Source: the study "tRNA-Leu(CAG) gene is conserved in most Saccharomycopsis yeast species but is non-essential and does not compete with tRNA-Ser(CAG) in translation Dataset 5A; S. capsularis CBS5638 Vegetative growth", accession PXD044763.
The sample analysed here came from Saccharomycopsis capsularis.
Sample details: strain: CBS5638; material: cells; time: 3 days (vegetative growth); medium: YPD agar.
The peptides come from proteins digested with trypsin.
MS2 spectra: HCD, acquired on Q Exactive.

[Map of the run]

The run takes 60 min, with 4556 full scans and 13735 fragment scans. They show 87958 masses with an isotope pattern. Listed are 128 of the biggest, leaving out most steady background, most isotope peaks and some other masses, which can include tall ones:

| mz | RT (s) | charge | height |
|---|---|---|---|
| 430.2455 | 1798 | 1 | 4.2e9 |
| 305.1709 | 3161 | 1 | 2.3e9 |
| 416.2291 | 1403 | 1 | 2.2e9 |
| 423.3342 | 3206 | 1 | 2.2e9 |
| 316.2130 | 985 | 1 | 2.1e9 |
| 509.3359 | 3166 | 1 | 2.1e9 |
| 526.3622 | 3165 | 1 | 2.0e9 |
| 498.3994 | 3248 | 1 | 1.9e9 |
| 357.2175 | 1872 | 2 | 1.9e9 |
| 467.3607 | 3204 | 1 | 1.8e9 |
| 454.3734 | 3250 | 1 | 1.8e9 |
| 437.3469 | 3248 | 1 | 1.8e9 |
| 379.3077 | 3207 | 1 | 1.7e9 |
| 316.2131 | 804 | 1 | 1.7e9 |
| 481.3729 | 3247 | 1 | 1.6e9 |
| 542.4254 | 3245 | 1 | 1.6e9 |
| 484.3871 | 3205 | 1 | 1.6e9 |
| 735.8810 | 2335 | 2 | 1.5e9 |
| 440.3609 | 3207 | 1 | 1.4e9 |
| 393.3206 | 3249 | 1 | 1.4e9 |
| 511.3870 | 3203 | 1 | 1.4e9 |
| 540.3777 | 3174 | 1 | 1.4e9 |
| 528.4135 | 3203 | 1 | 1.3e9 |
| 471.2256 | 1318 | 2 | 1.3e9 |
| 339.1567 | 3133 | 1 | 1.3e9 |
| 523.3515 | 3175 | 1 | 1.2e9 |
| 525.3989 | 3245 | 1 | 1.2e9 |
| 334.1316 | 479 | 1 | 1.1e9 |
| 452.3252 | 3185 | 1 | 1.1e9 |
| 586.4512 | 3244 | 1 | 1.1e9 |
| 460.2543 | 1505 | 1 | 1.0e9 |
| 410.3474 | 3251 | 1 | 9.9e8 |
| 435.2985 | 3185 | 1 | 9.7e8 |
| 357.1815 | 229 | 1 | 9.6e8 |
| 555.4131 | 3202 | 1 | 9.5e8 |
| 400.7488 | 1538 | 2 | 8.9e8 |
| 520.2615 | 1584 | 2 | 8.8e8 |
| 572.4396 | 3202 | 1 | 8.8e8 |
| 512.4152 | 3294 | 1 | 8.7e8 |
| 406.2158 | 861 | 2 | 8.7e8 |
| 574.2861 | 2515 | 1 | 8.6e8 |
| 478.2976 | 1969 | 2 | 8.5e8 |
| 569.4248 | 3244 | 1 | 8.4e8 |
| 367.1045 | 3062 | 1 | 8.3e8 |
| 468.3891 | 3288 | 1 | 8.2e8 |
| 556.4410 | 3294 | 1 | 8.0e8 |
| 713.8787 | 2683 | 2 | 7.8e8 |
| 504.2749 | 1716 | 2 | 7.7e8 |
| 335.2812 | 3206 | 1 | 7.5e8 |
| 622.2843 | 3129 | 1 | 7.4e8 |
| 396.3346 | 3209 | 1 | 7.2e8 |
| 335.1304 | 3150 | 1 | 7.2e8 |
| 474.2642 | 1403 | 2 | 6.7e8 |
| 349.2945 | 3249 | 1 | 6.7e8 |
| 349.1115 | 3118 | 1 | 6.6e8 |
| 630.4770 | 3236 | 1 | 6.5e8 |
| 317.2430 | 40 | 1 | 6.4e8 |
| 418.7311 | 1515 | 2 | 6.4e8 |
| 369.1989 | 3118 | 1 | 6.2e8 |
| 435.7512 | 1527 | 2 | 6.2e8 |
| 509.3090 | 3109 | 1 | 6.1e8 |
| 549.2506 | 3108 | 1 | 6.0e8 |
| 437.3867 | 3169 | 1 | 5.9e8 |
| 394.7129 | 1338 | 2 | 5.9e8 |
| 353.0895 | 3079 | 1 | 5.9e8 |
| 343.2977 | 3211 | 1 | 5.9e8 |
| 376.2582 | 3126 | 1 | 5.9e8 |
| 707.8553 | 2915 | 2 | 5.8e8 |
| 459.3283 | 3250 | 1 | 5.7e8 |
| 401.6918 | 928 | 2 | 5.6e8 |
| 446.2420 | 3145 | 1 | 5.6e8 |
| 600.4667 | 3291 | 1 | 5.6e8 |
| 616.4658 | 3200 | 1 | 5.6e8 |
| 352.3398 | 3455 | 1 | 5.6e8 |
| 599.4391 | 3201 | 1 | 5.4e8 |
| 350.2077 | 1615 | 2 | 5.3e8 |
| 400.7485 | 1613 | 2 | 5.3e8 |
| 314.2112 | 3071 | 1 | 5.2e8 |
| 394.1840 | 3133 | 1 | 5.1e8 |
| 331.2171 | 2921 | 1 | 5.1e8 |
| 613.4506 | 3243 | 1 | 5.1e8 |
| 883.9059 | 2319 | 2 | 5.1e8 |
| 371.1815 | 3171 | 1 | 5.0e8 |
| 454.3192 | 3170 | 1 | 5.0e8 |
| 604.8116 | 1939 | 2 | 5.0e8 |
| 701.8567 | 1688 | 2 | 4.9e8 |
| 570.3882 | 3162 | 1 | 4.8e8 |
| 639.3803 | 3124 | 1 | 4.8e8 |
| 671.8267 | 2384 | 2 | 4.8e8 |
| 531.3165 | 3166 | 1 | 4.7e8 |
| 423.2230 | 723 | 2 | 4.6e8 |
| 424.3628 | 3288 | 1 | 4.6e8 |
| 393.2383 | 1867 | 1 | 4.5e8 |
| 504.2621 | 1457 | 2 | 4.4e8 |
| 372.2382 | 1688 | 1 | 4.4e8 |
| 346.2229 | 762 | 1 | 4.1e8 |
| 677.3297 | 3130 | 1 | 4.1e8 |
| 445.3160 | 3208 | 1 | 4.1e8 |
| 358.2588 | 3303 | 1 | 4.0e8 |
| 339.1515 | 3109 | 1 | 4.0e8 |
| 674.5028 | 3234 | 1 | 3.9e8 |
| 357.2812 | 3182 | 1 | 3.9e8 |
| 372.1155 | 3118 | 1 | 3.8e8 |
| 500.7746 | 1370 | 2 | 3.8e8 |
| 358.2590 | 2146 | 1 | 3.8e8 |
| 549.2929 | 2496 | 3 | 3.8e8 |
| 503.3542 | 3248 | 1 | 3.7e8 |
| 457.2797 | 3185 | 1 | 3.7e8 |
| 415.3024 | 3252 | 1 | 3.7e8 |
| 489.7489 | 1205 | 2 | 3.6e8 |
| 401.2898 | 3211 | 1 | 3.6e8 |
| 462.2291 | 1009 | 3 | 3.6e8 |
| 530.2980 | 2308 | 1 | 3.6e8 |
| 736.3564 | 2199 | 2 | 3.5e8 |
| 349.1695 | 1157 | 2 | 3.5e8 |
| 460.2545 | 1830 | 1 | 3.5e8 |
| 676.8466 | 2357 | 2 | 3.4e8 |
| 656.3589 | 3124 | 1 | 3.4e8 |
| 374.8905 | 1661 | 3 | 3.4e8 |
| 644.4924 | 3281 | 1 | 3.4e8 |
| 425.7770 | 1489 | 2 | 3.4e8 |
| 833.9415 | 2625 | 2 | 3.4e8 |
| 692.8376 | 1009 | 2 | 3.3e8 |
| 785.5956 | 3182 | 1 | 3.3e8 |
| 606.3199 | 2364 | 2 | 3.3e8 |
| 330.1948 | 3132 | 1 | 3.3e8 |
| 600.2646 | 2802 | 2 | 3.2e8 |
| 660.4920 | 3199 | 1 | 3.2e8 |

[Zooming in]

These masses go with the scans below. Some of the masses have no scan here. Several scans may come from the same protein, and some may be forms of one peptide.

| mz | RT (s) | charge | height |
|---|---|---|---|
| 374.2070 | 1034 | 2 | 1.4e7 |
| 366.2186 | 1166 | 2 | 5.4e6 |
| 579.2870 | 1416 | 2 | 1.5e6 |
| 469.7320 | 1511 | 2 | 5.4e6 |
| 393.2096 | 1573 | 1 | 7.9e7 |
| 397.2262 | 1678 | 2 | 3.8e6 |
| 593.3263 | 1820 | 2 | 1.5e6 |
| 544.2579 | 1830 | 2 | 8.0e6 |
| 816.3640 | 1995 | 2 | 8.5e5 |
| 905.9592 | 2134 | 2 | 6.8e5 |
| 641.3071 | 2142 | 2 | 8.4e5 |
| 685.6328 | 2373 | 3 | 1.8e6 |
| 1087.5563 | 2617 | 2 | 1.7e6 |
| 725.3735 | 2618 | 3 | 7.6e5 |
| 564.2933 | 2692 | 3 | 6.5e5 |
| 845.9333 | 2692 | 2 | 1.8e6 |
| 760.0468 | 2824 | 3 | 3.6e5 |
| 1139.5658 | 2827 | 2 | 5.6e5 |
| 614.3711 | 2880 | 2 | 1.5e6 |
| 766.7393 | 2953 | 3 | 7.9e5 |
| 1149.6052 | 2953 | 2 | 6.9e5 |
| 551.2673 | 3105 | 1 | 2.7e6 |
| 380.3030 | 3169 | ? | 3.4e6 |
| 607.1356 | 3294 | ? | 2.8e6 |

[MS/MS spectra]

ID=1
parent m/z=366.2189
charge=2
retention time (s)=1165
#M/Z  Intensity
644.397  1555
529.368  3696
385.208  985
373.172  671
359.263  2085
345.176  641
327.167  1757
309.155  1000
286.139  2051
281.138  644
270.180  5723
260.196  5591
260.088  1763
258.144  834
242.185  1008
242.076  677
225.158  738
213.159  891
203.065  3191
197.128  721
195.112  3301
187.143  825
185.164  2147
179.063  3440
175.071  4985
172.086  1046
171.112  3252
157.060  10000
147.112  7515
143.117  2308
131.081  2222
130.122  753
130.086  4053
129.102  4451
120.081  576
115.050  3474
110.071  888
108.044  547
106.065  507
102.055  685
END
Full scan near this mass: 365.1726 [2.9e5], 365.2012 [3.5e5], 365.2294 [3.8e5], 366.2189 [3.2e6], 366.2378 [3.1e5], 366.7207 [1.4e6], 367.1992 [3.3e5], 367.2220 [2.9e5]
Candidates, best first:
1) SDGIVIK (95%)
From: Succinate--CoA ligase [ADP-forming] subunit beta, mitochondrial (DASC09_016000, A0AAV5QIG4, Saccharomycopsis crataegensis)
What each peak is: 129.102 = y1-H2O | 130.086 = y1-NH3 | 147.112 = y1 | 175.071 = a2 | 203.065 = b2 | 242.076 = b3-H2O | 242.185 = y2-H2O | 260.088 = b3 | 260.196 = y2 | 270.180 = internal GIV | 286.139 = internal DGI | 345.176 = a4 | 359.263 = y3 | 373.172 = b4 | 385.208 = internal DGIV | 529.368 = y5 | 644.397 = y6

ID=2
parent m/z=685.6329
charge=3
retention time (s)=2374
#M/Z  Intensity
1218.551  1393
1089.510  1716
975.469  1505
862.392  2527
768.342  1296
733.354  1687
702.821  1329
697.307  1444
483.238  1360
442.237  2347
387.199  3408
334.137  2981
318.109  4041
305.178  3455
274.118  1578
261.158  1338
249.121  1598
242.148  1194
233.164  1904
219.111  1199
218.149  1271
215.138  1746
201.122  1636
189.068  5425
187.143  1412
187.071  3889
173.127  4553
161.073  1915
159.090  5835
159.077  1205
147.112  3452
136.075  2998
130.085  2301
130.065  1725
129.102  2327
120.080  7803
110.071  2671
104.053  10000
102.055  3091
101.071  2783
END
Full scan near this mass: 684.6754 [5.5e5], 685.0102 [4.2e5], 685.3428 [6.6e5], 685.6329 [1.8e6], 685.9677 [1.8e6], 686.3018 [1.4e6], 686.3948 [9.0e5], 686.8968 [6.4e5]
Candidates, best first:
1) MGQ[Deamidated]FADWENLEQYHSAK (90%)
From: TauD/TfdA-like domain-containing protein (DASC09_052840, A0AAV5QT99, Saccharomycopsis crataegensis)
What each peak is: 101.071 = immonium Q | 102.055 = immonium E | 104.053 = immonium M | 110.071 = immonium H | 120.080 = immonium F | 129.102 = y1-H2O | 130.085 = y1-NH3 | 136.075 = immonium Y | 147.112 = y1 | 159.090 = immonium W | 161.073 = a2 | 187.071 = internal GQ[Deamidated] | 189.068 = b2 | 201.122 = y2-NH3 | 218.149 = y2 | 219.111 = internal FA | 305.178 = y3 | 318.109 = b3 | 334.137 = internal GQ[Deamidated]F | 442.237 = y4 | 702.821 = y11²⁺ | 733.354 = y6 | 862.392 = y7 | 975.469 = y8 | 1089.510 = y9 | 1218.551 = y10

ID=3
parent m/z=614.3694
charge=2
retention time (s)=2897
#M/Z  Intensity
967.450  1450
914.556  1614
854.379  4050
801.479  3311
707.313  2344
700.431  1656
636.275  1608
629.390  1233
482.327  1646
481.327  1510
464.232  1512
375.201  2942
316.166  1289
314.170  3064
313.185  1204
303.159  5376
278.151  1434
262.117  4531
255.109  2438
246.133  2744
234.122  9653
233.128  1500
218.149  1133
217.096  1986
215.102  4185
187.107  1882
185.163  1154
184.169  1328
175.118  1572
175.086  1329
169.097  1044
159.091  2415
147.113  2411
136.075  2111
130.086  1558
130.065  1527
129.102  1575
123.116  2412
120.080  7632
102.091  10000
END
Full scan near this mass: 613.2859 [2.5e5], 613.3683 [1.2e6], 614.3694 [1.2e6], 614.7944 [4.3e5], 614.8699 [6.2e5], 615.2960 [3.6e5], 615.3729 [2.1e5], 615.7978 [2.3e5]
Candidates, best first:
1) VDVLTALQAVAK (99%)
From: ATP synthase subunit delta, mitochondrial (DASC09_038030, A0AAV5QQP6, Saccharomycopsis crataegensis)
What each peak is: 129.102 = y1-H2O | 130.086 = y1-NH3 | 147.113 = y1 | 187.107 = a2 | 215.102 = b2 | 218.149 = y2 | 313.185 = internal ALQ | 314.170 = b3 | 629.390 = y6 | 700.431 = y7 | 801.479 = y8 | 914.556 = y9

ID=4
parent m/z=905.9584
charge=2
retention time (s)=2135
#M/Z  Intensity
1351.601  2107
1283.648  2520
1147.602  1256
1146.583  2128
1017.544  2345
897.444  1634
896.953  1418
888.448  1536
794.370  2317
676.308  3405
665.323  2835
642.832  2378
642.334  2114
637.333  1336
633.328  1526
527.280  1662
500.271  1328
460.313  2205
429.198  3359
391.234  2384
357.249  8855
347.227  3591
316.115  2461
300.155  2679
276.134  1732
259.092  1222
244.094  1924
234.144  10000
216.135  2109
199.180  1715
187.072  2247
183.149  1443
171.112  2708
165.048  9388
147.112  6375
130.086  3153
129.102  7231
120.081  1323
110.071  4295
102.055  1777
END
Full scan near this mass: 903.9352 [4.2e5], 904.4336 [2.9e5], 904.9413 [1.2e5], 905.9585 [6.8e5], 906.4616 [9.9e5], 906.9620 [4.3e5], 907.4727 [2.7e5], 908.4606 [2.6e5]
Candidates, best first: no confident match

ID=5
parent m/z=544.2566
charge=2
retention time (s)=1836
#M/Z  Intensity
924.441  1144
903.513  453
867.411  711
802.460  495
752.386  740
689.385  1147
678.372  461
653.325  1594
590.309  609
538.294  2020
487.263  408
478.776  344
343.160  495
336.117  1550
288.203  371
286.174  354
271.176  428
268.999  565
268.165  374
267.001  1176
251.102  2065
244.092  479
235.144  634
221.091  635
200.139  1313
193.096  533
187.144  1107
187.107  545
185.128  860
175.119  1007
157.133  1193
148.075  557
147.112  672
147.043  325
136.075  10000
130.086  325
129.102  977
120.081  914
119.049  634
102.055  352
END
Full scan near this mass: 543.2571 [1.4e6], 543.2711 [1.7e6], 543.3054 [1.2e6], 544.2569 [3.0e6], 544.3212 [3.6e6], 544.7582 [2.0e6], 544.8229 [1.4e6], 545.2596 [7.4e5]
Candidates, best first:
1) YGDVDSYLR (99%)
From: Arp2/3 complex 34 kDa subunit (DASC09_014100, A0AAV5QI73, Saccharomycopsis crataegensis)
What each peak is: 136.075 = immonium Y | 175.119 = y1 | 193.096 = a2 | 221.091 = b2 | 251.102 = internal SY | 271.176 = y2-NH3 | 288.203 = y2 | 336.117 = b3 | 538.294 = y4 | 653.325 = y5 | 752.386 = y6 | 867.411 = y7 | 924.441 = y8

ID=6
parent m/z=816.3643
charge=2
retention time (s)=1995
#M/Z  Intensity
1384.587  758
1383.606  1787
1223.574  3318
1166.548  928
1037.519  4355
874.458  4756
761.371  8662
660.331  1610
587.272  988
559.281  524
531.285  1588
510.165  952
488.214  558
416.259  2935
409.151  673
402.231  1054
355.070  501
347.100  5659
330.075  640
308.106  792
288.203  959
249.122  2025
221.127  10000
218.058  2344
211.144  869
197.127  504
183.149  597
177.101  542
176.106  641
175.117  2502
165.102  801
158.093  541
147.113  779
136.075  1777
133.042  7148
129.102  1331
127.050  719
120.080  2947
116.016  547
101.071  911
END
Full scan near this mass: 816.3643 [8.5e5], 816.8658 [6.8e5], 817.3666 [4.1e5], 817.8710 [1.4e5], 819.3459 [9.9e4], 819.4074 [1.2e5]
Candidates, best first: unassigned

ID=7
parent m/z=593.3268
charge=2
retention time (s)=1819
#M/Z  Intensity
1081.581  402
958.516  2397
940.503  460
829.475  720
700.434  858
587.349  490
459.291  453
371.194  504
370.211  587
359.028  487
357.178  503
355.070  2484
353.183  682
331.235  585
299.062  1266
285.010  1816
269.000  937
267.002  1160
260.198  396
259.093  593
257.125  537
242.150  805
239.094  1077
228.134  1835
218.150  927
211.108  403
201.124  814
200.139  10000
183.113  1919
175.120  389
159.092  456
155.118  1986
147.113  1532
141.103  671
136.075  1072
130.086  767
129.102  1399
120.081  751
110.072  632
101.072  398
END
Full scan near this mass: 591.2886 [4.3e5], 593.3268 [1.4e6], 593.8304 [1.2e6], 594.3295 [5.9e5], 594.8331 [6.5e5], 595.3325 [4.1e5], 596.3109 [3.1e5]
Candidates, best first: no peptide assigned

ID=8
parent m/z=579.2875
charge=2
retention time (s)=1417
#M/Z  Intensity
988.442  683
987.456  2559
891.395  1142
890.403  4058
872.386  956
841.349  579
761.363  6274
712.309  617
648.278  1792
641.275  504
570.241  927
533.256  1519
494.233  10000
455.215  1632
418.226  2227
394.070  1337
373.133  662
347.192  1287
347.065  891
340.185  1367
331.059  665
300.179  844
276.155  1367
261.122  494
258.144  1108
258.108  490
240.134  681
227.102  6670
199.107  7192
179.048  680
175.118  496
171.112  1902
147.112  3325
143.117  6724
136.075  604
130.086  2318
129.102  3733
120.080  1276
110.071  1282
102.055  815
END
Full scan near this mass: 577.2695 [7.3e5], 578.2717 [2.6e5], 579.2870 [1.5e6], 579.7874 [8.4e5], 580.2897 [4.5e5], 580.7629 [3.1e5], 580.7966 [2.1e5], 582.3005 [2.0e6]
Candidates, best first:
1) AVPELDDAAEK (99%)
From: Succinate--CoA ligase [ADP-forming] subunit beta, mitochondrial (DASC09_016000, A0AAV5QIG4, Saccharomycopsis crataegensis)
What each peak is: 102.055 = immonium E | 129.102 = y1-H2O | 130.086 = y1-NH3 | 143.117 = a2 | 147.112 = y1 | 171.112 = b2 | 199.107 = internal PE-CO | 227.102 = internal PE | 258.108 = internal DAA | 258.144 = y2-H2O | 276.155 = y2 | 340.185 = internal PEL | 347.192 = y3 | 373.133 = internal DDAA | 418.226 = y4 | 455.215 = internal PELD | 494.233 = y9²⁺ | 533.256 = y5 | 570.241 = internal PELDD | 641.275 = internal PELDDA | 648.278 = y6 | 761.363 = y7 | 872.386 = y8-H2O | 890.403 = y8 | 987.456 = y9

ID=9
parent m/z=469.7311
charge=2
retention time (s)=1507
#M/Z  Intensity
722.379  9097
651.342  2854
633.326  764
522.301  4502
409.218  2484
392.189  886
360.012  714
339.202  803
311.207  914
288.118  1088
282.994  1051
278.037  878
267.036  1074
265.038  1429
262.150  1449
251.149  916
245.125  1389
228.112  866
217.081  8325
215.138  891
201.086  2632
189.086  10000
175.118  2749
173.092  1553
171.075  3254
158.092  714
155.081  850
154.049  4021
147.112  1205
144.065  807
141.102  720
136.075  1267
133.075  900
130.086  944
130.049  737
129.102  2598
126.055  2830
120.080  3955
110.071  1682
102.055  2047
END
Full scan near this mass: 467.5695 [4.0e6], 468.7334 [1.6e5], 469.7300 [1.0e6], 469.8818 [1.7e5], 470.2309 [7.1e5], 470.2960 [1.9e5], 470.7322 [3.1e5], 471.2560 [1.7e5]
Candidates, best first:
1) SEAELFSR (99%)
From: Septin (DASC09_051710, A0AAV5QTF7, Saccharomycopsis crataegensis)
What each peak is: 102.055 = immonium E | 120.080 = immonium F | 158.092 = y1-NH3 | 173.092 = internal EA-CO | 175.118 = y1 | 189.086 = a2 | 201.086 = internal EA | 217.081 = b2 | 245.125 = y2-NH3 | 262.150 = y2 | 288.118 = b3 | 392.189 = y3-NH3 | 409.218 = y3 | 522.301 = y4 | 651.342 = y5 | 722.379 = y6

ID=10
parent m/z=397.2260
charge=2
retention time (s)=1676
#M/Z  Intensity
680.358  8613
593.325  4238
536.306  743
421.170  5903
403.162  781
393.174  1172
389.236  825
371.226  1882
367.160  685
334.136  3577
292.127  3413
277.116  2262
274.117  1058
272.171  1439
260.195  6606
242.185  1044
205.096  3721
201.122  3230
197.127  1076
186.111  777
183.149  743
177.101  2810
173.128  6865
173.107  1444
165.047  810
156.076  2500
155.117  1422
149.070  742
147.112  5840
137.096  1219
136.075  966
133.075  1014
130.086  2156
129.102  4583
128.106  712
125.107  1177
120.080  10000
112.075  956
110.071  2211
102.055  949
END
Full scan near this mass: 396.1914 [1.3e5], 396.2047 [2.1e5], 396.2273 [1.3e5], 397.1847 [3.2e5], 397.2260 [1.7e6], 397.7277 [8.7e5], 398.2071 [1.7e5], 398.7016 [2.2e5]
Candidates, best first:
1) LSGFEIK (99%)
From: Homoserine dehydrogenase (DASC09_036520, A0AAV5QNE3, Saccharomycopsis crataegensis)
What each peak is: 102.055 = immonium E | 120.080 = immonium F | 129.102 = y1-H2O | 130.086 = y1-NH3 | 147.112 = y1 | 173.128 = a2 | 177.101 = internal GF-CO | 201.122 = b2 | 205.096 = internal GF | 242.185 = y2-H2O | 260.195 = y2 | 274.117 = internal SGF-H2O | 277.116 = internal FE | 292.127 = internal SGF | 334.136 = internal GFE | 371.226 = y3-H2O | 389.236 = y3 | 421.170 = internal SGFE | 536.306 = y4 | 593.325 = y5 | 680.358 = y6

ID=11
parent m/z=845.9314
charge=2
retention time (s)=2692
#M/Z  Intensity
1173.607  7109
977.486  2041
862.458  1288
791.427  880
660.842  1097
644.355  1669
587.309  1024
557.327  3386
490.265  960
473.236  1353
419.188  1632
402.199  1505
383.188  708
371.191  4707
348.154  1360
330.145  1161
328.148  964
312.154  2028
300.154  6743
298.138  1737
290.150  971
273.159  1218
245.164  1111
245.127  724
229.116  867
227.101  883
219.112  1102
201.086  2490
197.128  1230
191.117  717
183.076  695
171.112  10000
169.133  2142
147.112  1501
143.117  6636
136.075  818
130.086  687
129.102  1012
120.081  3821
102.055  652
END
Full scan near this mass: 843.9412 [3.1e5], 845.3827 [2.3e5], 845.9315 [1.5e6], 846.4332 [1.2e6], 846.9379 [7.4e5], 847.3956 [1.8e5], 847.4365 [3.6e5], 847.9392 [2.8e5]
Candidates, best first:
1) AVEAFPVDAFSPEAIK (99%)
From: ATP synthase subunit delta, mitochondrial (DASC09_038030, A0AAV5QQP6, Saccharomycopsis crataegensis)
What each peak is: 102.055 = immonium E | 120.081 = immonium F | 129.102 = y1-H2O | 130.086 = y1-NH3 | 143.117 = a2 | 147.112 = y1 | 169.133 = internal PV-CO | 171.112 = b2 | 183.076 = internal EA-H2O | 191.117 = internal AF-CO | 197.128 = internal PV | 201.086 = internal EA | 219.112 = internal AF | 227.101 = internal PE | 229.116 = internal VE | 245.127 = internal FP | 298.138 = internal PEA | 300.154 = b3 | 312.154 = internal PVD | 330.145 = internal EAF-H2O | 348.154 = internal EAF | 371.191 = b4 | 383.188 = internal PVDA | 557.327 = y5 | 587.309 = y11²⁺ | 644.355 = y6 | 660.842 = y12²⁺ | 791.427 = y7 | 862.458 = y8 | 977.486 = y9 | 1173.607 = y11

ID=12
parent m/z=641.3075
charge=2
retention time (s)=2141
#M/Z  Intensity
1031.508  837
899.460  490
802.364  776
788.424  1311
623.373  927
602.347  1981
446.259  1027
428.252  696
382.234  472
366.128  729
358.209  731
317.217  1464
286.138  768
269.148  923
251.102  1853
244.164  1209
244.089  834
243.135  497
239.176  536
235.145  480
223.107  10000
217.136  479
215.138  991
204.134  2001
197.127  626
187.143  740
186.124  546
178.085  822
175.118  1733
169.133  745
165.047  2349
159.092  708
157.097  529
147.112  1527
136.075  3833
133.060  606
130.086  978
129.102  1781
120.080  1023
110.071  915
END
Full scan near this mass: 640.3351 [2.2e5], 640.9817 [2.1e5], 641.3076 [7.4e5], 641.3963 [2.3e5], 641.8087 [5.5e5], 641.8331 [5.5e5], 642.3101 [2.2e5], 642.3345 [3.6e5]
Candidates, best first:
1) SYDQWGVELGK (99%)
From: Glucose-6-phosphate isomerase (DASC09_046100, A0AAV5QQR8, Saccharomycopsis crataegensis)
What each peak is: 129.102 = y1-H2O | 130.086 = y1-NH3 | 136.075 = immonium Y | 147.112 = y1 | 157.097 = internal GV | 159.092 = immonium W | 186.124 = y2-H2O | 204.134 = y2 | 215.138 = internal EL-CO | 223.107 = a2 | 243.135 = internal EL | 244.089 = internal DQ | 251.102 = b2 | 286.138 = internal GVE | 317.217 = y3 | 366.128 = b3 | 428.252 = y4-H2O | 446.259 = y4 | 602.347 = y6 | 788.424 = y7 | 899.460 = y8-NH3 | 1031.508 = y9

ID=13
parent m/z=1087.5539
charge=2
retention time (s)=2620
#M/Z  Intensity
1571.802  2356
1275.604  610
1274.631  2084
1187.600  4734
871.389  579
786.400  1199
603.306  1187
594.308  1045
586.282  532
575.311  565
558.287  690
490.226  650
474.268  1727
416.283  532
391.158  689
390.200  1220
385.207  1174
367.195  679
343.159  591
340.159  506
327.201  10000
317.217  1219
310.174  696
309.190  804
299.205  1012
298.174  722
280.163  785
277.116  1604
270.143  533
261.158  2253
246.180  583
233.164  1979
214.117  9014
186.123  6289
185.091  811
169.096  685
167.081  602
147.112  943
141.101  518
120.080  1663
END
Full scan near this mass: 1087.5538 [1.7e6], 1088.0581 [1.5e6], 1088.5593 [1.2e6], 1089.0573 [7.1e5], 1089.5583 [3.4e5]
Candidates, best first:
1) NVLFEPSLSPGGGATEMAVAVK (90%)
From: T-complex protein 1 subunit gamma (DASC09_051860, A0AAV5QTI2, Saccharomycopsis crataegensis)
What each peak is: 120.080 = immonium F | 147.112 = y1 | 167.081 = internal PS-H2O | 185.091 = internal PS | 186.123 = a2 | 214.117 = b2 | 233.164 = internal LF-CO | 246.180 = y2 | 261.158 = internal LF | 277.116 = internal FE | 280.163 = internal PSL-H2O | 298.174 = internal PSL | 299.205 = a3 | 309.190 = b3-H2O | 310.174 = b3-NH3 | 317.217 = y3 | 327.201 = b3 | 340.159 = internal PGGGA | 385.207 = internal PSLS | 390.200 = internal LFE | 416.283 = y4 | 474.268 = b4 | 575.311 = a5 | 586.282 = b5-NH3 | 594.308 = y13²⁺ | 603.306 = b5 | 786.400 = y17²⁺ | 1187.600 = y13 | 1274.631 = y14 | 1571.802 = y17

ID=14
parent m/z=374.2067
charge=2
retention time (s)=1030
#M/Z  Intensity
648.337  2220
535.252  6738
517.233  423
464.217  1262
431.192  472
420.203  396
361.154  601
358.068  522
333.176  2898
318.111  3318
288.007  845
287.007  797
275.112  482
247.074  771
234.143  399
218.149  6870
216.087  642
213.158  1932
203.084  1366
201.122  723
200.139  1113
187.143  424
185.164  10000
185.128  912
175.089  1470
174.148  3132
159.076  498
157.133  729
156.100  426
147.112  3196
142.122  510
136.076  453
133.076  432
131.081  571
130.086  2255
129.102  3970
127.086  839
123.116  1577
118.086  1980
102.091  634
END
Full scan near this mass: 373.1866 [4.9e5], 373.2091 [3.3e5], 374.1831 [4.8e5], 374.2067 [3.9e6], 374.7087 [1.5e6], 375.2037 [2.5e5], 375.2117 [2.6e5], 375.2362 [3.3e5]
Candidates, best first:
1) VLAMDAK (99%)
From: Succinate--CoA ligase [ADP-forming] subunit beta, mitochondrial (DASC09_016000, A0AAV5QIG4, Saccharomycopsis crataegensis)
What each peak is: 129.102 = y1-H2O | 130.086 = y1-NH3 | 147.112 = y1 | 157.133 = internal LA-CO | 175.089 = internal AM-CO | 185.128 = internal LA | 185.164 = a2 | 200.139 = y2-H2O | 201.122 = y2-NH3 | 203.084 = internal AM | 213.158 = b2 | 218.149 = y2 | 247.074 = internal MD | 318.111 = internal AMD | 333.176 = y3 | 431.192 = internal LAMD | 464.217 = y4 | 535.252 = y5 | 648.337 = y6

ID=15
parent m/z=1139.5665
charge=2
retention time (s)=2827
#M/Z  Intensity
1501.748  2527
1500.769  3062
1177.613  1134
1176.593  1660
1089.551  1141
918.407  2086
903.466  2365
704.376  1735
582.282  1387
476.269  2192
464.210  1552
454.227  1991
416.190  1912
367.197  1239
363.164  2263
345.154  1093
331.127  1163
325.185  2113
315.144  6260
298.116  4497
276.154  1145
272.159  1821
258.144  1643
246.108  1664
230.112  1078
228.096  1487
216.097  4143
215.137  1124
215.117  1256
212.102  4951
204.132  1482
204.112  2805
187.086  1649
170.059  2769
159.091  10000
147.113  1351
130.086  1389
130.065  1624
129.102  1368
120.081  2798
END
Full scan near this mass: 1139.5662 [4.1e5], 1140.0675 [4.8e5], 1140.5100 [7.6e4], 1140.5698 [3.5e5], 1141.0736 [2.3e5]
Candidates, best first:
1) WQTTFNPNLSSVAQLDSIEK (90%)
From: Small ribosomal subunit protein uS4m (DASC09_061050, A0AAV5QWC8, Saccharomycopsis crataegensis)
What each peak is: 120.081 = immonium F | 129.102 = y1-H2O | 130.086 = y1-NH3 | 147.113 = y1 | 159.091 = immonium W | 212.102 = internal NP | 230.112 = internal QT | 258.144 = y2-H2O | 276.154 = y2 | 298.116 = b2-NH3 | 315.144 = b2 | 325.185 = internal PNL | 345.154 = internal TFN-H2O | 363.164 = internal TFN | 416.190 = b3 | 464.210 = internal TTFN | 476.269 = y4 | 704.376 = y6 | 903.466 = y8 | 1176.593 = y11 | 1500.769 = y14

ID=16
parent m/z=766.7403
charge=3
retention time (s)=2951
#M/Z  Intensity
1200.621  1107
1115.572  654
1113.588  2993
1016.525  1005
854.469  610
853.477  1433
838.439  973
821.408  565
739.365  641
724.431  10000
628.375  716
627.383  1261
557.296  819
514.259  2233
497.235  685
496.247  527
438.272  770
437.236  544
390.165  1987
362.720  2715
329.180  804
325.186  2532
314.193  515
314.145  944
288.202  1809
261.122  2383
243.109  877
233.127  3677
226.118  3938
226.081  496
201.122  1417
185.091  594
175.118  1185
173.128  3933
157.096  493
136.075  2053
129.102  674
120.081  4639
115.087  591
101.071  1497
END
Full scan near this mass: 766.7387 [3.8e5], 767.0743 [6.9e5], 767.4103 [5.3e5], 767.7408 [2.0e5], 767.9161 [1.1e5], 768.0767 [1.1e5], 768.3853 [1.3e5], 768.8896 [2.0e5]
Candidates, best first:
1) SIQNAPQVLFSPYEPPLELR (99%)
From: Arp2/3 complex 34 kDa subunit (DASC09_014100, A0AAV5QI73, Saccharomycopsis crataegensis)
What each peak is: 101.071 = immonium Q | 120.081 = immonium F | 136.075 = immonium Y | 157.096 = internal SP-CO | 173.128 = a2 | 175.118 = y1 | 185.091 = internal SP | 201.122 = b2 | 226.118 = internal PQ | 233.127 = internal PY-CO | 243.109 = internal QN | 261.122 = internal PY | 288.202 = y2 | 314.145 = internal QNA | 314.193 = y5²⁺ | 325.186 = internal PQV | 329.180 = b3 | 362.720 = y6²⁺ | 390.165 = internal PYE | 437.236 = internal EPPL | 438.272 = internal PQVL | 496.247 = b5-H2O | 497.235 = b5-NH3 | 514.259 = b5 | 557.296 = y9²⁺ | 627.383 = y5 | 724.431 = y6 | 739.365 = b7 | 821.408 = b8-NH3 | 838.439 = b8 | 853.477 = y7 | 1016.525 = y8 | 1113.588 = y9 | 1200.621 = y10

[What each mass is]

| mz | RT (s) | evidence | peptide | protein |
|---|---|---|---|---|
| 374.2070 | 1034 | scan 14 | VLAMDAK | Succinate--CoA ligase [ADP-forming] subunit beta, mitochondrial (A0AAV5QIG4) |
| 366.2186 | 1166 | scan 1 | SDGIVIK | Succinate--CoA ligase [ADP-forming] subunit beta, mitochondrial (A0AAV5QIG4) |
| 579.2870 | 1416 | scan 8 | AVPELDDAAEK | Succinate--CoA ligase [ADP-forming] subunit beta, mitochondrial (A0AAV5QIG4) |
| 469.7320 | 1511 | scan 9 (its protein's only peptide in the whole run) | SEAELFSR | Septin (A0AAV5QTF7) (rests on one peptide) |
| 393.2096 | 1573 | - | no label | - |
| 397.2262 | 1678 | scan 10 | LSGFEIK | Homoserine dehydrogenase (A0AAV5QNE3) |
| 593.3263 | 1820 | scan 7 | no label | - |
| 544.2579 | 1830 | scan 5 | YGDVDSYLR | Arp2/3 complex 34 kDa subunit (A0AAV5QI73) |
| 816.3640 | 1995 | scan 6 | no label | - |
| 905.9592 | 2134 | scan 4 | no label | - |
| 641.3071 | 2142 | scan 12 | SYDQWGVELGK | Glucose-6-phosphate isomerase (A0AAV5QQR8) |
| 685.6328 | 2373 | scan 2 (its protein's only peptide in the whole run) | MGQ[Deamidated]FADWENLEQYHSAK | TauD/TfdA-like domain-containing protein (A0AAV5QT99) (rests on one peptide) |
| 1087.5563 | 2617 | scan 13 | NVLFEPSLSPGGGATEMAVAVK | T-complex protein 1 subunit gamma (A0AAV5QTI2) |
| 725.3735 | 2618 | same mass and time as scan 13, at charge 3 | NVLFEPSLSPGGGATEMAVAVK | T-complex protein 1 subunit gamma (A0AAV5QTI2) |
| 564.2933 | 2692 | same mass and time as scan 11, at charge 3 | AVEAFPVDAFSPEAIK | ATP synthase subunit delta, mitochondrial (A0AAV5QQP6) |
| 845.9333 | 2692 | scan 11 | AVEAFPVDAFSPEAIK | ATP synthase subunit delta, mitochondrial (A0AAV5QQP6) |
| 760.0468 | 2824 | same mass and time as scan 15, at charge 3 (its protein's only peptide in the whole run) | WQTTFNPNLSSVAQLDSIEK | Small ribosomal subunit protein uS4m (A0AAV5QWC8) (rests on one peptide) |
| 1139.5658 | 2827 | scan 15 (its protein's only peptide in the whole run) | WQTTFNPNLSSVAQLDSIEK | Small ribosomal subunit protein uS4m (A0AAV5QWC8) (rests on one peptide) |
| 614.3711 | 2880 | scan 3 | VDVLTALQAVAK | ATP synthase subunit delta, mitochondrial (A0AAV5QQP6) |
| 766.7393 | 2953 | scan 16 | SIQNAPQVLFSPYEPPLELR | Arp2/3 complex 34 kDa subunit (A0AAV5QI73) |
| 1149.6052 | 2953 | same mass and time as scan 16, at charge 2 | SIQNAPQVLFSPYEPPLELR | Arp2/3 complex 34 kDa subunit (A0AAV5QI73) |
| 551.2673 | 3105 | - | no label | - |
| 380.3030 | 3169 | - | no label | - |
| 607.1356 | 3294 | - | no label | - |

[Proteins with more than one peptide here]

- Scans 1, 8 and 14: 3 peptides of Succinate--CoA ligase [ADP-forming] subunit beta, mitochondrial (DASC09_016000, A0AAV5QIG4, Saccharomycopsis crataegensis). These scans cover residues 64-70, 240-246 and 401-411 of its 432 residues.
- Scans 3 and 11: 2 peptides of ATP synthase subunit delta, mitochondrial (DASC09_038030, A0AAV5QQP6, Saccharomycopsis crataegensis). These scans cover residues 108-123 and 148-159 of its 159 residues.
- Scans 5 and 16: 2 peptides of Arp2/3 complex 34 kDa subunit (DASC09_014100, A0AAV5QI73, Saccharomycopsis crataegensis). These scans cover residues 67-75 and 218-237 of its 341 residues.